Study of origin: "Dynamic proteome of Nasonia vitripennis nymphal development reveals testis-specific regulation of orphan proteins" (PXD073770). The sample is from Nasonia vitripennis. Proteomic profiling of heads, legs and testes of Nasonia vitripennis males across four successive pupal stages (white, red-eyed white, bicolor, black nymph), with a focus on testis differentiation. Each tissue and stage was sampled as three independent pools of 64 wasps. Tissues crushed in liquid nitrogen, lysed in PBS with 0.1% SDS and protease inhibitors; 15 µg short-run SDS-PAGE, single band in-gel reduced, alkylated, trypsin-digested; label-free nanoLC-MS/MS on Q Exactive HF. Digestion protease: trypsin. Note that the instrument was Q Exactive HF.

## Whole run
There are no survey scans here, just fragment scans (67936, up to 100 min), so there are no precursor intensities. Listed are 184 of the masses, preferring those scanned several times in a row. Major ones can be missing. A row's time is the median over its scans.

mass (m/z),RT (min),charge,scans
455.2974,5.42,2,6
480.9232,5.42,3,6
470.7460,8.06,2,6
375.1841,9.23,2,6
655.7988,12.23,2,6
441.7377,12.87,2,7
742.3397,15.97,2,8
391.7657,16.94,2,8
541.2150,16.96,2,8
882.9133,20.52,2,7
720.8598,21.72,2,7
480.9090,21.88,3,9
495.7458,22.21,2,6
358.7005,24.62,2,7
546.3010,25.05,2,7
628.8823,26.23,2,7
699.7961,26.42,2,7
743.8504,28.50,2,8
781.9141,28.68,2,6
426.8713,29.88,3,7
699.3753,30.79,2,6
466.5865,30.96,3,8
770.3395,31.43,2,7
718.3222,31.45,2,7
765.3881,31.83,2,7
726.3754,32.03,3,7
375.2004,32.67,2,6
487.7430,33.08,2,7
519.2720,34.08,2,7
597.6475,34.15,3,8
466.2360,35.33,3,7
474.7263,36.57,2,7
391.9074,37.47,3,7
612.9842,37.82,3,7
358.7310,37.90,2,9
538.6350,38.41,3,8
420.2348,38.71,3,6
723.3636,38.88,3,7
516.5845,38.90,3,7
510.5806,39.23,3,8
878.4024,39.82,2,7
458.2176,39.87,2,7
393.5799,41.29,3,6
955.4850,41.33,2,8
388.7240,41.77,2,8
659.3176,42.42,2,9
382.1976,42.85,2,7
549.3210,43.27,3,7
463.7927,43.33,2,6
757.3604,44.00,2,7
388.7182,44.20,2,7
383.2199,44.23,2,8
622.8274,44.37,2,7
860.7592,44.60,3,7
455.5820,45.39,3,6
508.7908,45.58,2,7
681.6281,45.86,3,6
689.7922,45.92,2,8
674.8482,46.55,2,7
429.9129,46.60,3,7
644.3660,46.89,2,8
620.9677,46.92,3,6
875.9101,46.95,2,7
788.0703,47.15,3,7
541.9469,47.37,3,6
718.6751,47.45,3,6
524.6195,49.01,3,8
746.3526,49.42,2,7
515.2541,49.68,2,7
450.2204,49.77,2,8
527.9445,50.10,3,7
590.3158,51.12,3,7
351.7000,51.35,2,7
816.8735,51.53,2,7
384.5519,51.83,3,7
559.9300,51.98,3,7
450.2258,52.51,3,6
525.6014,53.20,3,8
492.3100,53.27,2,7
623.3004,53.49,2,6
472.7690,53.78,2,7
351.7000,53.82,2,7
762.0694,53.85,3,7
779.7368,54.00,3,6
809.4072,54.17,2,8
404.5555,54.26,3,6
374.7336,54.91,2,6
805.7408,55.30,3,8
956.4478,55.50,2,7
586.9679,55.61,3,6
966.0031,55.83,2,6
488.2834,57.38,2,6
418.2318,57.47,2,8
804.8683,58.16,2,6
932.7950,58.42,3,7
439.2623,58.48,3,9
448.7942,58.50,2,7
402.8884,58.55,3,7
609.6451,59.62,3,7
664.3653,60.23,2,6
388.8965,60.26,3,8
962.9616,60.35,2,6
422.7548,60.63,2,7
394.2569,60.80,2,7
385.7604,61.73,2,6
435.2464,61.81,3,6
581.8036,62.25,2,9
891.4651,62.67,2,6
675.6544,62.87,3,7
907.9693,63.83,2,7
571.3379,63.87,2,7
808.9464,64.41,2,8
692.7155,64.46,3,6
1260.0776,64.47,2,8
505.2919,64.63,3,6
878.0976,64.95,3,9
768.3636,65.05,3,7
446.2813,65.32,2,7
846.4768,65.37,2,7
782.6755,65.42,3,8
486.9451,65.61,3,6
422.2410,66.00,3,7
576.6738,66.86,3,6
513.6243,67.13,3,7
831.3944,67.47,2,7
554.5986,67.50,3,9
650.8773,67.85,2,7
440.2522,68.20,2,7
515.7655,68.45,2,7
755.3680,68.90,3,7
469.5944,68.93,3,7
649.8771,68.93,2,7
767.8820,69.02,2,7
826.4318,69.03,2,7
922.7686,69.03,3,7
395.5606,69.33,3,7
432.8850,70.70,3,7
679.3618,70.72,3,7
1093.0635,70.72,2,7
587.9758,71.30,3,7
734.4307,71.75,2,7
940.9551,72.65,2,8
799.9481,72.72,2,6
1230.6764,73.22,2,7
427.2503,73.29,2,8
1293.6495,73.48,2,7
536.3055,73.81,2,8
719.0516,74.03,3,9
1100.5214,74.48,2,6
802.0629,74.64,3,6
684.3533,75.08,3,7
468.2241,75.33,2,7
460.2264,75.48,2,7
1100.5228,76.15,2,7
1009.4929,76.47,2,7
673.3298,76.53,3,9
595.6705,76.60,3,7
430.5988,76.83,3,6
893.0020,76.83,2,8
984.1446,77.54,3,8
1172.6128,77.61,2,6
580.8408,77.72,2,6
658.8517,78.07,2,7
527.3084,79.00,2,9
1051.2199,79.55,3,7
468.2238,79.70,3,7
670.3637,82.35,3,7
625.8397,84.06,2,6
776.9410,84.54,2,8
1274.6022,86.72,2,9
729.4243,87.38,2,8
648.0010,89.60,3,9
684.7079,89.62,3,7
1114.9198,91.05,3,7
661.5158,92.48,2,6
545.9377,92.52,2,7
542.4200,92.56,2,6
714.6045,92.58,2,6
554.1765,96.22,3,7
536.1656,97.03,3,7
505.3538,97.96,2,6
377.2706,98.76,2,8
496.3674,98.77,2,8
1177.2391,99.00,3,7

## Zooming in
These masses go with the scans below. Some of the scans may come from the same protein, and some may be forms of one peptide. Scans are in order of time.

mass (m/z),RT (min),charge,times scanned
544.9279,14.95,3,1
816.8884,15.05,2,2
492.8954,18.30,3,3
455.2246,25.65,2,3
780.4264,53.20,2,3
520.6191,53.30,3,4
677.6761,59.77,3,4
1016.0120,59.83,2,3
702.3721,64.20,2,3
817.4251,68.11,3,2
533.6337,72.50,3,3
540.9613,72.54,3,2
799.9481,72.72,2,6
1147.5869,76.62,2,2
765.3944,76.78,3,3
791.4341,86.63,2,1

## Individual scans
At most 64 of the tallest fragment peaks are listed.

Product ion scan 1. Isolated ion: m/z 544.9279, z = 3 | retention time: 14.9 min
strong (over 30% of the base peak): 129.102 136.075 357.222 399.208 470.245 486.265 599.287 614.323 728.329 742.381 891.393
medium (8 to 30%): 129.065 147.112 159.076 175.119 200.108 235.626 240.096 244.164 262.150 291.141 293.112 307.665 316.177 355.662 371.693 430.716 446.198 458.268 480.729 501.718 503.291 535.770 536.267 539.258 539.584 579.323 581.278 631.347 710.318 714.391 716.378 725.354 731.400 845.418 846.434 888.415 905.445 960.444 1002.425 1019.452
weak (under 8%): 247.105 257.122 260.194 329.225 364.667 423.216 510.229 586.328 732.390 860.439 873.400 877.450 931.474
Matched peaks:
175.119	y1
262.150	y2
399.208	y3
200.108	y3++
470.245	y4
235.626	y4++
599.287	y5
728.329	y6
364.667	y6++
891.393	y7
446.198	y7++
1019.452	y8
510.229	y8++
357.222	b3
486.265	b4
614.323	b5
307.665	b5++
742.381	b6
371.693	b6++
905.445	b7
581.278	y5-H2O
291.141	y5-H2O++
710.318	y6-H2O
355.662	y6-H2O++
1002.425	y8-NH3
501.718	y8-NH3++
725.354	b6-NH3
888.415	b7-NH3
329.225	a3
458.268	a4
586.328	a5
714.391	a6
877.450	a7
257.122	internal QQ
293.112	internal YE
136.075	immonium Y
Likeliest peptide: RTVEQQYEEAHSR (99%)
From: Paramyosin (100114679, A0A7M7H8N9)

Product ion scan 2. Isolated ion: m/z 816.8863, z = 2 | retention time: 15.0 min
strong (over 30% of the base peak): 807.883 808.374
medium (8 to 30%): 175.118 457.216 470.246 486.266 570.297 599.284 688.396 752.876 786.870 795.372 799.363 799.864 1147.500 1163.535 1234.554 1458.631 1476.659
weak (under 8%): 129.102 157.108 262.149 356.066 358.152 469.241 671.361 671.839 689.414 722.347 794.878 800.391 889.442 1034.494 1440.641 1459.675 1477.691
Same neutral mass as scan 1, in a different charge state and at about the same time. The peaks in common include scan 1's b4, y1, y2, y4 and y5.
Matched peaks:
175.118	y1
262.149	y2
470.246	y4
599.284	y5
1147.500	y9
1476.659	y12
486.266	b4
1034.494	b8
1163.535	b9
1234.554	b10
1458.631	b12
157.108	y1-H2O
469.241	b4-NH3
1440.641	b12-H2O
807.883	p-H2O++
808.374	p-NH3++
Likeliest peptide: RTVEQQYEEAHSR (99%)
From: Paramyosin (100114679, A0A7M7H8N9)

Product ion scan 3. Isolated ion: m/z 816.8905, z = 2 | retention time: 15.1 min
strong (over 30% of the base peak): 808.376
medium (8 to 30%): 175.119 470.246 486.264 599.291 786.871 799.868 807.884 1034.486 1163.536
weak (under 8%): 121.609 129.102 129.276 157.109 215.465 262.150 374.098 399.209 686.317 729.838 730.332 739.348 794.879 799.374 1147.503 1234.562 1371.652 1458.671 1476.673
The same neutral mass as scan 1, at another charge and at about the same time. The peaks in common include that scan's b4, y1, y2, y3, y4 and y5.
Matched peaks:
175.119	y1
262.150	y2
399.209	y3
470.246	y4
599.291	y5
1147.503	y9
1476.673	y12
486.264	b4
1034.486	b8
1163.536	b9
1234.562	b10
1371.652	b11
686.317	b11++
1458.671	b12
729.838	b12++
157.109	y1-H2O
730.332	y12-NH3++
807.884	p-H2O++
808.376	p-NH3++
Likeliest peptide: RTVEQQYEEAHSR (99%)
From: Paramyosin (100114679, A0A7M7H8N9)

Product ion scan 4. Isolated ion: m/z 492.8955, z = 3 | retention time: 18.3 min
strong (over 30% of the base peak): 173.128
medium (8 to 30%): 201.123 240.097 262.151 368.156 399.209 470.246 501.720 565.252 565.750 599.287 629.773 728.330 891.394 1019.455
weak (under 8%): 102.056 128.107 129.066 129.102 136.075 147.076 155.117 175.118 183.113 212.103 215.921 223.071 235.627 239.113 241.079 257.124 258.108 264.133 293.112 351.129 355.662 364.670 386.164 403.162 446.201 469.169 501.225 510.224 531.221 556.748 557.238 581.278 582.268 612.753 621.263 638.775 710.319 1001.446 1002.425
Relative to scan 2, this peptide measures about 156.09 Da lighter. Recurring here: scan 2's y1, y2, y4 and y5.
Matched peaks:
175.118	y1
262.151	y2
399.209	y3
470.246	y4
235.627	y4++
599.287	y5
728.330	y6
364.670	y6++
891.394	y7
446.201	y7++
1019.455	y8
510.224	y8++
638.775	y10++
201.123	b2
581.278	y5-H2O
710.319	y6-H2O
355.662	y6-H2O++
1001.446	y8-H2O
1002.425	y8-NH3
501.225	y8-H2O++
501.720	y8-NH3++
565.252	y9-H2O++
565.750	y9-NH3++
629.773	y10-H2O++
183.113	b2-H2O
173.128	a2
240.097	internal EQ-H2O
257.124	internal QQ
258.108	internal EQ
293.112	internal YE
368.156	internal EQQ-H2O
386.164	internal EQQ
102.056	immonium E
136.075	immonium Y
Likeliest peptide: TVEQQYEEAHSR (99%)
From: Paramyosin (100114679, A0A7M7H8N9)

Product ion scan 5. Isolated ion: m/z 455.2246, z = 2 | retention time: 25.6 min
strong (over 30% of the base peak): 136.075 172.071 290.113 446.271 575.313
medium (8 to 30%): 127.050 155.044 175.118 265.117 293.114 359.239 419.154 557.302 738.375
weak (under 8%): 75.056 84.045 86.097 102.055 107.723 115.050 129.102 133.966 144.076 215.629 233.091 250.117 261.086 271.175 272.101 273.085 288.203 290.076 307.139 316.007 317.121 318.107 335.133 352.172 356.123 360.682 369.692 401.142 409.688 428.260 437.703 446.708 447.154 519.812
Matched peaks:
175.118	y1
288.203	y2
359.239	y3
446.271	y4
575.313	y5
738.375	y6
369.692	y6++
172.071	b2
335.133	b3
271.175	y2-NH3
428.260	y4-H2O
557.302	y5-H2O
360.682	y6-H2O++
155.044	b2-NH3
317.121	b3-H2O
318.107	b3-NH3
447.154	b4-NH3
144.076	a2
307.139	a3
446.708	p-NH3++
265.117	internal YE-CO
293.114	internal YE
84.045	immonium E-H2O
86.097	immonium L/I
102.055	immonium E
136.075	immonium Y
Likeliest peptide: GNYESALR (99%)
From: Paramyosin (100114679, A0A7M7H8N9)

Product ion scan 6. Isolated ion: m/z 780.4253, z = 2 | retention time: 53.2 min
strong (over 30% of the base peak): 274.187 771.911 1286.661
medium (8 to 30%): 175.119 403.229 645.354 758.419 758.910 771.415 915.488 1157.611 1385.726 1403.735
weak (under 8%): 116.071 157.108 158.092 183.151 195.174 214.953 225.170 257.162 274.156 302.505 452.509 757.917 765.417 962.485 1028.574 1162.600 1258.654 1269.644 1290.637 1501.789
Matched peaks:
175.119	y1
274.187	y2
403.229	y3
645.354	y5
962.485	y8
1162.600	y10
1290.637	y11
1403.735	y12
915.488	b8
1028.574	b9
1157.611	b10
1286.661	b11
1385.726	b12
157.108	y1-H2O
158.092	y1-NH3
257.162	y2-NH3
1269.644	b11-NH3
771.415	p-H2O++
771.911	p-NH3++
Likeliest peptide: RLQSLTSELEEVR (99%)
From: Paramyosin (100114679, A0A7M7H8N9)

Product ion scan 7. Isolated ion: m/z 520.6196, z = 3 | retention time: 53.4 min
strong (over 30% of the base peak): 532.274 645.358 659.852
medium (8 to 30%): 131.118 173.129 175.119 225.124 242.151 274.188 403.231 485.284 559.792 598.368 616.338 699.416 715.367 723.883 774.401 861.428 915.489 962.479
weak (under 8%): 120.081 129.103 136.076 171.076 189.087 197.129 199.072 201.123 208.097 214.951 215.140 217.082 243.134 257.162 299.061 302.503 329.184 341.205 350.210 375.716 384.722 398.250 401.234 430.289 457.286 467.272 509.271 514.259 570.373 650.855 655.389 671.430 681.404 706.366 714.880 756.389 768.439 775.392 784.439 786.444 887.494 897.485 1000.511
The same neutral mass as scan 6, in a different charge state and at about the same time. Shared peaks include that scan's b8, y1, y2, y3, y5 and y8.
Matched peaks:
175.119	y1
274.188	y2
403.231	y3
532.274	y4
645.358	y5
774.401	y6
861.428	y7
962.479	y8
398.250	b3
485.284	b4
598.368	b5
699.416	b6
350.210	b6++
786.444	b7
915.489	b8
257.162	y2-NH3
514.259	y4-H2O
756.389	y6-H2O
467.272	b4-H2O
681.404	b6-H2O
341.205	b6-H2O++
768.439	b7-H2O
384.722	b7-H2O++
897.485	b8-H2O
457.286	a4
570.373	a5
887.494	a8
171.076	internal TS-H2O
173.129	internal SL-CO
189.087	internal TS
197.129	internal LT-H2O
199.072	internal SE-H2O
201.123	internal SL
215.140	internal LT
217.082	internal SE
225.124	internal EL-H2O
242.151	internal LQ
243.134	internal EL
329.184	internal LQS
Likeliest peptide: RLQSLTSELEEVR (99%)
From: Paramyosin (100114679, A0A7M7H8N9)

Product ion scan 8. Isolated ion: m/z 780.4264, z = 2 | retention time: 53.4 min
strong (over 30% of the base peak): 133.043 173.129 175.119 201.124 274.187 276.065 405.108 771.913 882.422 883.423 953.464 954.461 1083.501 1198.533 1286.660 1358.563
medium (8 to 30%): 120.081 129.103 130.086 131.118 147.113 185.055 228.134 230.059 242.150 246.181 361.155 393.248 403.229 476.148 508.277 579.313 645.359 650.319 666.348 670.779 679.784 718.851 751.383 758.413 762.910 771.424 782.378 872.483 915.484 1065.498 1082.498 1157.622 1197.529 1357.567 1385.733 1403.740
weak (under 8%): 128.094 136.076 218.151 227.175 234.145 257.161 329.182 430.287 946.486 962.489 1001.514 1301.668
Same neutral mass as scan 7, in a different charge state and at about the same time. The peaks in common include scan 7's b8, y1, y2, y3, y5 and y8.
Matched peaks:
175.119	y1
274.187	y2
403.229	y3
645.359	y5
962.489	y8
1403.740	y12
915.484	b8
1157.622	b10
579.313	b10++
1286.660	b11
1385.733	b12
257.161	y2-NH3
771.424	p-H2O++
771.913	p-NH3++
329.182	internal LQS
Likeliest peptide: RLQSLTSELEEVR (99%)
From: Paramyosin (100114679, A0A7M7H8N9)
Looks chimeric with: SLC(cam)DEATDSADFVK [z=2] - y1 147.113, b2 201.124, y2 246.181, b3 361.155, y3 393.248, y4 508.277, y6 666.348, y8 882.422, y9 953.464, y10 1082.498, y11 1197.529, y12 1357.567

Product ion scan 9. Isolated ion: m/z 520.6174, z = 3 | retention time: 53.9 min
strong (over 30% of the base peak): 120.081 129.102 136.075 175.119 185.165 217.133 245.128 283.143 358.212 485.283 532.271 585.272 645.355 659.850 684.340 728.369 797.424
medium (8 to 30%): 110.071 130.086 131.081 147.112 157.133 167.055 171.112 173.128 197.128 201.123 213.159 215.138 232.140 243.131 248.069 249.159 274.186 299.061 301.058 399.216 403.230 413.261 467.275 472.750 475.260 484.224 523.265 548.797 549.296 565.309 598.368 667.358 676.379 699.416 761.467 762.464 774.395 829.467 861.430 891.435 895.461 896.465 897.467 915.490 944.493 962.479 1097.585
Same neutral mass as scan 6, in a different charge state. The peaks in common include scan 6's b8, y1, y2, y3, y5 and y8.
Matched peaks:
175.119	y1
274.186	y2
403.230	y3
532.271	y4
645.355	y5
774.395	y6
861.430	y7
962.479	y8
485.283	b4
598.368	b5
699.416	b6
915.490	b8
467.275	b4-H2O
Likeliest peptide: RLQSLTSELEEVR (99%)
From: Paramyosin (100114679, A0A7M7H8N9)

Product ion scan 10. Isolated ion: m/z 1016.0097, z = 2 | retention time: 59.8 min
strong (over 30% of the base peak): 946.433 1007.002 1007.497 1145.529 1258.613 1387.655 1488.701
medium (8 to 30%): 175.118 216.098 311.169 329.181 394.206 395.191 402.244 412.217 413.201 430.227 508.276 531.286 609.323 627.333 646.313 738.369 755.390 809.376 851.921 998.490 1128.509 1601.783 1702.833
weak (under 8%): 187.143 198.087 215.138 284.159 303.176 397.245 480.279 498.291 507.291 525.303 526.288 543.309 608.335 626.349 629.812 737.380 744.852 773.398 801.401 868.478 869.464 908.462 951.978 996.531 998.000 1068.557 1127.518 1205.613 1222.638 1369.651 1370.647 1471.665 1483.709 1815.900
Matched peaks:
175.118	y1
303.176	y2
402.244	y3
531.286	y4
646.313	y5
809.376	y6
946.433	y7
1145.529	y9
1258.613	y10
629.812	y10++
1387.655	y11
1488.701	y12
744.852	y12++
1601.783	y13
801.401	y13++
1702.833	y14
851.921	y14++
908.462	y15++
951.978	y16++
216.098	b2
329.181	b3
430.227	b4
543.309	b5
773.398	b7
1222.638	b11
1127.518	y9-H2O
1128.509	y9-NH3
1369.651	y11-H2O
1471.665	y12-NH3
198.087	b2-H2O
311.169	b3-H2O
412.217	b4-H2O
413.201	b4-NH3
525.303	b5-H2O
526.288	b5-NH3
626.349	b6-H2O
627.333	b6-NH3
755.390	b7-H2O
868.478	b8-H2O
869.464	b8-NH3
996.531	b9-H2O
1068.557	b10-NH3
1205.613	b11-NH3
1483.709	b13-NH3
1007.002	p-H2O++
1007.497	p-NH3++
187.143	internal LT-CO
215.138	internal LT
1370.647	y11-H2O isotope
Likeliest peptide: QSLTLTELQAHYDEVQR (99%)
From: Paramyosin (100114679, A0A7M7H8N9)

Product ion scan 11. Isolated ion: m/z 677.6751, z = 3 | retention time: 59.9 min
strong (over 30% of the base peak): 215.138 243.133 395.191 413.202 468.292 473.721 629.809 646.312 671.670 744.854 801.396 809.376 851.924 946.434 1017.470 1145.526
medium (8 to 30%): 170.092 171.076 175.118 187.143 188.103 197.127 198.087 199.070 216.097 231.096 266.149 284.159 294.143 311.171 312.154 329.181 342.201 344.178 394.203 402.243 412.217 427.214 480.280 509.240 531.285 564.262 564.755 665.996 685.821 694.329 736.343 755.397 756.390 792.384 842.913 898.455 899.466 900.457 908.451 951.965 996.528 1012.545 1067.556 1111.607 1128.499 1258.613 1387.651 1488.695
Same neutral mass as scan 10, at another charge and at about the same time. The peaks in common include that scan's y10, y10++, y11, y12, y12++, y13++, y14++ and y15++.
Matched peaks:
175.118	y1
402.243	y3
531.285	y4
266.149	y4++
646.312	y5
809.376	y6
946.434	y7
473.721	y7++
1017.470	y8
509.240	y8++
1145.526	y9
1258.613	y10
629.809	y10++
1387.651	y11
694.329	y11++
1488.695	y12
744.854	y12++
801.396	y13++
851.924	y14++
908.451	y15++
216.097	b2
329.181	b3
1128.499	y9-NH3
564.262	y9-H2O++
564.755	y9-NH3++
685.821	y11-NH3++
736.343	y12-NH3++
792.384	y13-H2O++
842.913	y14-H2O++
198.087	b2-H2O
199.070	b2-NH3
311.171	b3-H2O
312.154	b3-NH3
412.217	b4-H2O
413.202	b4-NH3
755.397	b7-H2O
996.528	b9-H2O
188.103	a2
671.670	p-H2O+++
187.143	internal LT-CO
197.127	internal LT-H2O
215.138	internal LT
231.096	internal TE
243.133	internal EL
344.178	internal LTE
Likeliest peptide: QSLTLTELQAHYDEVQR (99%)
From: Paramyosin (100114679, A0A7M7H8N9)

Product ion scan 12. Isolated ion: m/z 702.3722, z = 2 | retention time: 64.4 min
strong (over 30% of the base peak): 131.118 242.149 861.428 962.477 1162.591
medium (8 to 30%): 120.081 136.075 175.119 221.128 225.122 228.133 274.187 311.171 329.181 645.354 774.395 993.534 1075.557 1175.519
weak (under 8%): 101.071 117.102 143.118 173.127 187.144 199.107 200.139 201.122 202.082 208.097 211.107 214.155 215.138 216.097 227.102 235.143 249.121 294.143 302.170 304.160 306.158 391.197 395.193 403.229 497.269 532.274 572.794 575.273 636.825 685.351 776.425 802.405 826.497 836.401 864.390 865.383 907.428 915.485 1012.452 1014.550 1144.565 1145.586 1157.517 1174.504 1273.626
Compared with scan 9, this peptide measures about 156.10 Da lighter. The peaks in common include that scan's y1, y2, y3, y4, y5, y6, y7 and y8. Shifted by that mass: that scan's b4 to 329.181 (b3 here).
Matched peaks:
175.119	y1
274.187	y2
403.229	y3
532.274	y4
645.354	y5
774.395	y6
861.428	y7
962.477	y8
1075.557	y9
1162.591	y10
242.149	b2
329.181	b3
572.794	y10-H2O++
1273.626	y11-NH3
636.825	y11-H2O++
225.122	b2-NH3
311.171	b3-H2O
214.155	a2
173.127	internal SL-CO
187.144	internal LT-CO
201.122	internal SL
215.138	internal LT
216.097	internal QS
302.170	internal SLT
101.071	immonium Q
Likeliest peptide: LQSLTSELEEVR (99%)
From: Paramyosin (100114679, A0A7M7H8N9)

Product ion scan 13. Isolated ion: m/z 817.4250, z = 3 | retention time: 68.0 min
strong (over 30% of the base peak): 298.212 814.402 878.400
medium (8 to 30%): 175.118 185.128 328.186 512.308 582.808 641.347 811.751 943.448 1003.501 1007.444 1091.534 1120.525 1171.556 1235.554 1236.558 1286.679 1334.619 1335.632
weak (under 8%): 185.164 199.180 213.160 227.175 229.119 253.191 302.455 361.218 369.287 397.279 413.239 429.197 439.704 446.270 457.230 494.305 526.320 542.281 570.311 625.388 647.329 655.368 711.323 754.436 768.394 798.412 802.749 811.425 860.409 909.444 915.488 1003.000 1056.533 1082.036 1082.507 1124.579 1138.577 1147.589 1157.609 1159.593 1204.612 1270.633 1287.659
Relative to scan 8, the neutral mass is about 890.41 Da heavier. Recurring here: scan 8's b8, b10 and y1.
Matched peaks:
175.118	y1
446.270	y4
909.444	y8
582.808	y10++
647.329	y11++
768.394	y13++
1147.589	y20++
915.488	b8
1157.609	b10
1003.000	b17++
1082.036	b19++
1138.577	b20++
570.311	b10-H2O++
811.425	p-H2O+++
811.751	p-NH3+++
1003.501	b17++ isotope
Likeliest peptide: RLQSLTSELEEVRGNYESALR (90%)
From: Paramyosin (100114679, A0A7M7H8N9)
Looks chimeric with: AILVDLEPGTM(ox)DSVR [z=2] - b2 185.128, b3 298.212, y3 361.218, b4 397.279, b5 512.308, b6 625.388, b7 754.436, y8 878.400, y9 1007.444, y10 1120.525, y11 1235.554, y12 1334.619

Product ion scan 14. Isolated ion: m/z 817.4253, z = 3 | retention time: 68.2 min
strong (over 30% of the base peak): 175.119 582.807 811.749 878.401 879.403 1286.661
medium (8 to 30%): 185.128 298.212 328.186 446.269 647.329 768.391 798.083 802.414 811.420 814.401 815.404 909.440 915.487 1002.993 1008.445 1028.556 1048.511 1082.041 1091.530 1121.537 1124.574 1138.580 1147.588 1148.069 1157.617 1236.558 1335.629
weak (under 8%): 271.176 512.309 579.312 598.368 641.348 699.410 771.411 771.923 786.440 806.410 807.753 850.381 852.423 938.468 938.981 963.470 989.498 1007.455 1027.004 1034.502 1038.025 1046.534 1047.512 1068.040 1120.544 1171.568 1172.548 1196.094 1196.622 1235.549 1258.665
Same precursor as scan 13 and at about the same time. The peaks in common include that scan's b20++, y1, y4, y8, y10++, y11++, y13++ and y20++.
Matched peaks:
175.119	y1
446.269	y4
852.423	y7
909.440	y8
582.807	y10++
647.329	y11++
768.391	y13++
1027.004	y18++
1147.588	y20++
598.368	b5
699.410	b6
786.440	b7
915.487	b8
1028.556	b9
1157.617	b10
579.312	b10++
1286.661	b11
771.411	b13++
938.468	b16++
1002.993	b17++
1046.534	b18++
1082.041	b19++
1138.580	b20++
271.176	y2-NH3
1047.512	y9-H2O
1048.511	y9-NH3
1038.025	b18-NH3++
1258.665	a11
811.420	p-H2O+++
811.749	p-NH3+++
Likeliest peptide: RLQSLTSELEEVRGNYESALR (99%)
From: Paramyosin (100114679, A0A7M7H8N9)
Looks chimeric with: AILVDLEPGTM(ox)DSVR [z=2] - b2 185.128, b3 298.212, b5 512.309, y8 878.401, y11 1235.549

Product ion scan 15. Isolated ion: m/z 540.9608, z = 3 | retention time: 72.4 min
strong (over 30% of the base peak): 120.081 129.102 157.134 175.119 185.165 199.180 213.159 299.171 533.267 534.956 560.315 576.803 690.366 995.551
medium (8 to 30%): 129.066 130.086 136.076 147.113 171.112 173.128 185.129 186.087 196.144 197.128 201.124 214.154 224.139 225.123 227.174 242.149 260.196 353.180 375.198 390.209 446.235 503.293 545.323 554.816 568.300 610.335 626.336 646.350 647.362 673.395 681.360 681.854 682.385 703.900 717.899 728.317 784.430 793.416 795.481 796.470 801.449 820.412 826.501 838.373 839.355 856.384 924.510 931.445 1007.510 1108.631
Matched peaks:
175.119	y1
390.209	y3
503.293	y4
560.315	y5
673.395	y6
801.449	y7
576.803	y10++
626.336	y11++
690.366	y12++
242.149	b2
820.412	b7
784.430	y7-NH3
681.360	y12-H2O++
681.854	y12-NH3++
224.139	b2-H2O
225.123	b2-NH3
353.180	b3-NH3
931.445	b8-NH3
214.154	a2
534.956	p-H2O+++
299.171	internal QLG
Likeliest peptide: QLQVTLDQLGISQR with a sodium ion in place of a proton (+21.982 Da) (unlocalised) (90%)
From: Paramyosin (100114679, A0A7M7H8N9)

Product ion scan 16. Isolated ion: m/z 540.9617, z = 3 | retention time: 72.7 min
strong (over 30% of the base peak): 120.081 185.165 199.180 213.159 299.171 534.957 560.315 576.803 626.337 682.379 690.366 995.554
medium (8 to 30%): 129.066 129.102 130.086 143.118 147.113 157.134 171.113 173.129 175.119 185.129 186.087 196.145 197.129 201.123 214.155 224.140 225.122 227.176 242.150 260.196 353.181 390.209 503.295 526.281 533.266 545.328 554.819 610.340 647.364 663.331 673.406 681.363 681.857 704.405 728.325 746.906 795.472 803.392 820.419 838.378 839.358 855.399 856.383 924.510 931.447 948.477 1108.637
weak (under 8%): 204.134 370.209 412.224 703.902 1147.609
Same precursor as scan 15 and at about the same time. Recurring here: that scan's y1, y3, y4, y5, y6, y10++, y11++ and y12++.
Matched peaks:
175.119	y1
390.209	y3
503.295	y4
560.315	y5
673.406	y6
526.281	y9++
576.803	y10++
626.337	y11++
690.366	y12++
746.906	y13++
242.150	b2
370.209	b3
820.419	b7
948.477	b8
681.363	y12-H2O++
681.857	y12-NH3++
224.140	b2-H2O
225.122	b2-NH3
353.181	b3-NH3
803.392	b7-NH3
931.447	b8-NH3
214.155	a2
534.957	p-H2O+++
299.171	internal QLG
Likeliest peptide: QLQVTLDQLGISQR with a sodium ion in place of a proton (+21.982 Da) (unlocalised) (90%)
From: Paramyosin (100114679, A0A7M7H8N9)

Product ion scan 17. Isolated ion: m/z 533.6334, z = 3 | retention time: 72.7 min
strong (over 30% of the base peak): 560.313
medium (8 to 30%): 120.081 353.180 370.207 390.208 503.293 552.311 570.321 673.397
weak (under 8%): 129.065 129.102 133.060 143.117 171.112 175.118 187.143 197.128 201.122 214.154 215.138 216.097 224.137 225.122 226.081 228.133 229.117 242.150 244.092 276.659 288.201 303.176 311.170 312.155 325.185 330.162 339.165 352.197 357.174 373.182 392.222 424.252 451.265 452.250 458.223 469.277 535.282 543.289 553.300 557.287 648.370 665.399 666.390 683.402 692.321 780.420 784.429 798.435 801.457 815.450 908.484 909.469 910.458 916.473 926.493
Against scan 15, the neutral mass is about 21.98 Da lighter. The peaks in common include that scan's b2, y1, y3, y4, y5, y6 and y7. Moved by the same mass: scan 15's b7 to 798.435.
Matched peaks:
175.118	y1
303.176	y2
390.208	y3
503.293	y4
560.313	y5
673.397	y6
801.457	y7
916.473	y8
242.150	b2
370.207	b3
469.277	b4
570.321	b5
683.402	b6
798.435	b7
926.493	b8
373.182	y3-NH3
543.289	y5-NH3
784.429	y7-NH3
392.222	y7-H2O++
224.137	b2-H2O
225.122	b2-NH3
352.197	b3-H2O
353.180	b3-NH3
451.265	b4-H2O
452.250	b4-NH3
552.311	b5-H2O
553.300	b5-NH3
665.399	b6-H2O
780.420	b7-H2O
908.484	b8-H2O
909.469	b8-NH3
214.154	a2
143.117	internal LG-CO
171.112	internal LG
187.143	internal TL-CO
197.128	internal TL-H2O
201.122	internal VT
215.138	internal TL
216.097	internal SQ
228.133	internal QV
229.117	internal LD
244.092	internal DQ
312.155	internal TLD-H2O
330.162	internal TLD
357.174	internal LDQ
458.223	internal TLDQ
Likeliest peptide: QLQVTLDQLGISQR (99%)
From: Paramyosin (100114679, A0A7M7H8N9)

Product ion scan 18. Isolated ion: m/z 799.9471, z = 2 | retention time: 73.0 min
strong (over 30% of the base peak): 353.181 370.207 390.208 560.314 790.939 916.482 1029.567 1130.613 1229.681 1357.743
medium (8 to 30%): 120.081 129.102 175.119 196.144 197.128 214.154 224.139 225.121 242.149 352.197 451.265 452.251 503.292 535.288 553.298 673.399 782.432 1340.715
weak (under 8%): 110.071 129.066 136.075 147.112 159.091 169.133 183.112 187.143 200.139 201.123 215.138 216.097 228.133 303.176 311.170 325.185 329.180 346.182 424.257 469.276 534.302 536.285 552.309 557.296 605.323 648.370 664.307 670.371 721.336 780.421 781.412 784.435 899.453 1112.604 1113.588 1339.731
The same neutral mass as scan 17, at another charge and at about the same time. Shared peaks include scan 17's b4, y1, y2, y3, y4, y5, y6 and y8.
Matched peaks:
175.119	y1
303.176	y2
390.208	y3
503.292	y4
560.314	y5
673.399	y6
916.482	y8
1029.567	y9
1130.613	y10
1229.681	y11
1357.743	y12
242.149	b2
370.207	b3
469.276	b4
784.435	y7-NH3
899.453	y8-NH3
1112.604	y10-H2O
1113.588	y10-NH3
557.296	y10-NH3++
1339.731	y12-H2O
1340.715	y12-NH3
670.371	y12-H2O++
224.139	b2-H2O
225.121	b2-NH3
352.197	b3-H2O
353.181	b3-NH3
451.265	b4-H2O
452.251	b4-NH3
552.309	b5-H2O
553.298	b5-NH3
780.421	b7-H2O
781.412	b7-NH3
214.154	a2
790.939	p-H2O++
183.112	internal VT-H2O
187.143	internal TL-CO
197.128	internal TL-H2O
200.139	internal QV-CO
201.123	internal VT
215.138	internal TL
216.097	internal SQ
228.133	internal QV
311.170	internal QVT-H2O
329.180	internal QVT
Likeliest peptide: QLQVTLDQLGISQR (99%)
From: Paramyosin (100114679, A0A7M7H8N9)

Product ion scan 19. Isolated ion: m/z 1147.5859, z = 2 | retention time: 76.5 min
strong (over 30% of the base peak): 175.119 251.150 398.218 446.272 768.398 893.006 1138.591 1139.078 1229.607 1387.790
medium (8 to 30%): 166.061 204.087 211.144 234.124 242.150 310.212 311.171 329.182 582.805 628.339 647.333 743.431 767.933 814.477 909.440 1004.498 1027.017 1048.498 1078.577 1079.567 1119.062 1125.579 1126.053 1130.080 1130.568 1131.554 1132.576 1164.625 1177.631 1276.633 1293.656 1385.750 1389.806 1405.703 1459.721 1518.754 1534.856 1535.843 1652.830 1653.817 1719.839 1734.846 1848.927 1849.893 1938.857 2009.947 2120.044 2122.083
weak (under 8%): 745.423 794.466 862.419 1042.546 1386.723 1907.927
Relative to scan 13, the neutral mass is about 156.10 Da lighter. Recurring here: that scan's y1, y4, y8, y10++, y11++ and y13++.
Matched peaks:
175.119	y1
446.272	y4
909.440	y8
1164.625	y10
582.805	y10++
1293.656	y11
647.333	y11++
768.398	y13++
1027.017	y18++
242.150	b2
329.182	b3
1130.568	b10
1229.607	b11
1385.750	b12
1719.839	b15
1848.927	b16
2120.044	b19
1048.498	y9-NH3
1276.633	y11-NH3
1518.754	y13-NH3
1734.846	y15-NH3
311.171	b3-H2O
1138.591	p-H2O++
1139.078	p-NH3++
Likeliest peptide: LQSLTSELEEVRGNYESALR (99%)
From: Paramyosin (100114679, A0A7M7H8N9)

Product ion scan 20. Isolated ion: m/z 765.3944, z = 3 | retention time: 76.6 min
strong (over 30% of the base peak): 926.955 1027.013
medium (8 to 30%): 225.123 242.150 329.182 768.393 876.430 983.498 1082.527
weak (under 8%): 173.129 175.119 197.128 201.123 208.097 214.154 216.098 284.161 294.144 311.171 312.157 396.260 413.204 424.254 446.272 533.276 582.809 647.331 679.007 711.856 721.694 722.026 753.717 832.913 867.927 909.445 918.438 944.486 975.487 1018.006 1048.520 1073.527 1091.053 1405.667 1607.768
Same neutral mass as scan 19, at another charge and at about the same time. Shared peaks include scan 19's b3, y1, y4, y8, y10++, y11++, y13++ and y18++.
Matched peaks:
175.119	y1
446.272	y4
909.445	y8
533.276	y9++
582.809	y10++
647.331	y11++
711.856	y12++
768.393	y13++
832.913	y14++
876.430	y15++
926.955	y16++
983.498	y17++
1027.013	y18++
242.150	b2
329.182	b3
1048.520	y9-NH3
1405.667	y12-NH3
918.438	y16-NH3++
1018.006	y18-H2O++
1082.527	y19-NH3++
225.123	b2-NH3
311.171	b3-H2O
312.157	b3-NH3
424.254	b4-H2O
214.154	a2
173.129	internal SL-CO
201.123	internal SL
216.098	internal QS
Likeliest peptide: LQSLTSELEEVRGNYESALR (99%)
From: Paramyosin (100114679, A0A7M7H8N9)

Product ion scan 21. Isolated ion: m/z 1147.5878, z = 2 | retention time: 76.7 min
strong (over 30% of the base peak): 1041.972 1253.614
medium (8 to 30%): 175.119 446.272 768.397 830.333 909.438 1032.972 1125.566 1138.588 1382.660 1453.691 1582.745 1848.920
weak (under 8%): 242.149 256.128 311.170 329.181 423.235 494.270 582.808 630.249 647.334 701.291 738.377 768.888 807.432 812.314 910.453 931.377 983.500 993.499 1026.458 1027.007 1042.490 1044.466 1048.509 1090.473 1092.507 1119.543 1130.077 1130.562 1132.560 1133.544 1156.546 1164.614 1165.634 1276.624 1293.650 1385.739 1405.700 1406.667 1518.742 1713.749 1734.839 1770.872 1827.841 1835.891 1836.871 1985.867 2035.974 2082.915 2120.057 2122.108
Same neutral mass as scan 20, in a different charge state and at about the same time. The peaks in common include scan 20's y1, y4, y8, y10++, y11++, y13++, y17++ and y18++.
Matched peaks:
175.119	y1
446.272	y4
738.377	y6
909.438	y8
1164.614	y10
582.808	y10++
1293.650	y11
647.334	y11++
768.397	y13++
983.500	y17++
1027.007	y18++
242.149	b2
329.181	b3
1130.562	b10
1385.739	b12
1848.920	b16
2120.057	b19
1048.509	y9-NH3
1276.624	y11-NH3
1518.742	y13-NH3
1734.839	y15-NH3
1835.891	y16-NH3
2035.974	y18-NH3
311.170	b3-H2O
1138.588	p-H2O++
Likeliest peptide: LQSLTSELEEVRGNYESALR (90%)
From: Paramyosin (100114679, A0A7M7H8N9)

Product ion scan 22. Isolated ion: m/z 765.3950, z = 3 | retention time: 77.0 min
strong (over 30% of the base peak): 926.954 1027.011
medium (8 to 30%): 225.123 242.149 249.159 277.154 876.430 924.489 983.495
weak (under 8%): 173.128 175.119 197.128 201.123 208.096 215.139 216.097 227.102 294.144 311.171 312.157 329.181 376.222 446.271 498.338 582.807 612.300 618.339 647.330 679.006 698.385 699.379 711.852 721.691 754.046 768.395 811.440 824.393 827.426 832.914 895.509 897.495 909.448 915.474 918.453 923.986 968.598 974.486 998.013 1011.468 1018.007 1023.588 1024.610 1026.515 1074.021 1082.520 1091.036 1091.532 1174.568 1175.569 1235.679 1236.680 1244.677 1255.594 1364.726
The same precursor as scan 20 and at about the same time. Recurring here: scan 20's y11++, y12++, y13++, y14++, y15++, y16++, y17++ and y18++.
Matched peaks:
175.119	y1
446.271	y4
909.448	y8
582.807	y10++
647.330	y11++
711.852	y12++
768.395	y13++
832.914	y14++
876.430	y15++
926.954	y16++
983.495	y17++
1027.011	y18++
1091.036	y19++
242.149	b2
329.181	b3
824.393	y14-NH3++
974.486	y17-H2O++
1018.007	y18-H2O++
1082.520	y19-NH3++
225.123	b2-NH3
311.171	b3-H2O
312.157	b3-NH3
173.128	internal SL-CO
197.128	internal LT-H2O
201.123	internal SL
215.139	internal LT
216.097	internal QS
1091.532	y19++ isotope
Likeliest peptide: LQSLTSELEEVRGNYESALR (99%)
From: Paramyosin (100114679, A0A7M7H8N9)

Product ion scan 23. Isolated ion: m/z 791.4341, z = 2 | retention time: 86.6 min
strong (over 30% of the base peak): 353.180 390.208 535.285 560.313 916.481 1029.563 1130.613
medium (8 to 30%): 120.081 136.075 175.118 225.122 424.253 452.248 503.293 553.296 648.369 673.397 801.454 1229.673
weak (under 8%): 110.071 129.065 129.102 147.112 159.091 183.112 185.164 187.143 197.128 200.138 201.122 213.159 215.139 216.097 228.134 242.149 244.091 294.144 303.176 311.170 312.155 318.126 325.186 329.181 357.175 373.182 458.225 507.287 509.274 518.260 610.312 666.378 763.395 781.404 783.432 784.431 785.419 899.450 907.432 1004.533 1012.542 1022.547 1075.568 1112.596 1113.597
Against scan 17, this peptide measures about 17.02 Da lighter. The peaks in common include that scan's y1, y2, y3, y4, y5, y6, y7 and y8. Moved by the same mass: that scan's b2 to 225.122, b3 to 353.180, b4 to 452.248, b5 to 553.296, b6 to 666.378.
Matched peaks:
175.118	y1
303.176	y2
390.208	y3
503.293	y4
560.313	y5
673.397	y6
801.454	y7
916.481	y8
1029.563	y9
1130.613	y10
1229.673	y11
225.122	b2
353.180	b3
452.248	b4
553.296	b5
666.378	b6
781.404	b7
1022.547	b9
373.182	y3-NH3
784.431	y7-NH3
899.450	y8-NH3
1012.542	y9-NH3
1112.596	y10-H2O
535.285	b5-H2O
648.369	b6-H2O
763.395	b7-H2O
1004.533	b9-H2O
197.128	a2
325.186	a3
424.253	a4
183.112	internal VT-H2O
187.143	internal TL-CO
200.138	internal QV-CO
201.122	internal VT
215.139	internal TL
216.097	internal SQ
228.134	internal QV
242.149	internal LQ
244.091	internal DQ
311.170	internal QVT-H2O
329.181	internal QVT
357.175	internal LDQ
458.225	internal TLDQ
1113.597	y10-H2O isotope
Likeliest peptide: (pyro)-QLQVTLDQLGISQR (99%)
From: Paramyosin (100114679, A0A7M7H8N9)

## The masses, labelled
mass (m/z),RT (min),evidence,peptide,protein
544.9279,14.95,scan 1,RTVEQQYEEAHSR,Paramyosin (A0A7M7H8N9)
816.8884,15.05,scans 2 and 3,RTVEQQYEEAHSR,Paramyosin (A0A7M7H8N9)
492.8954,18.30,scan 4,TVEQQYEEAHSR,Paramyosin (A0A7M7H8N9)
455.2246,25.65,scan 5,GNYESALR,Paramyosin (A0A7M7H8N9)
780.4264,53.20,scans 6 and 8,RLQSLTSELEEVR,Paramyosin (A0A7M7H8N9)
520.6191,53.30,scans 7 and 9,RLQSLTSELEEVR,Paramyosin (A0A7M7H8N9)
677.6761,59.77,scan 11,QSLTLTELQAHYDEVQR,Paramyosin (A0A7M7H8N9)
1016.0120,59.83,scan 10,QSLTLTELQAHYDEVQR,Paramyosin (A0A7M7H8N9)
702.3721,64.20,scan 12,LQSLTSELEEVR,Paramyosin (A0A7M7H8N9)
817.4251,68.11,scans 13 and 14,RLQSLTSELEEVRGNYESALR,Paramyosin (A0A7M7H8N9)
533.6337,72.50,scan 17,QLQVTLDQLGISQR,Paramyosin (A0A7M7H8N9)
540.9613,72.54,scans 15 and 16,"QLQVTLDQLGISQR plus a sodium ion in place of a proton (+21.982 Da), site not determined",Paramyosin (A0A7M7H8N9)
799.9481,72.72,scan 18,QLQVTLDQLGISQR,Paramyosin (A0A7M7H8N9)
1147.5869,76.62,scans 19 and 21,LQSLTSELEEVRGNYESALR,Paramyosin (A0A7M7H8N9)
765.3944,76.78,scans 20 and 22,LQSLTSELEEVRGNYESALR,Paramyosin (A0A7M7H8N9)
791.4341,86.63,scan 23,(pyro)-QLQVTLDQLGISQR,Paramyosin (A0A7M7H8N9)

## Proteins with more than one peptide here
- Scans 1, 2, 3, 4, 5, 6, 7, 8, 9, 10, 11, 12, 13, 14, 15, 16, 17, 18, 19, 20, 21, 22 and 23: 9 peptides of Paramyosin (100114679, A0A7M7H8N9). These scans cover residues 575-626 and 629-641 of its 877 residues.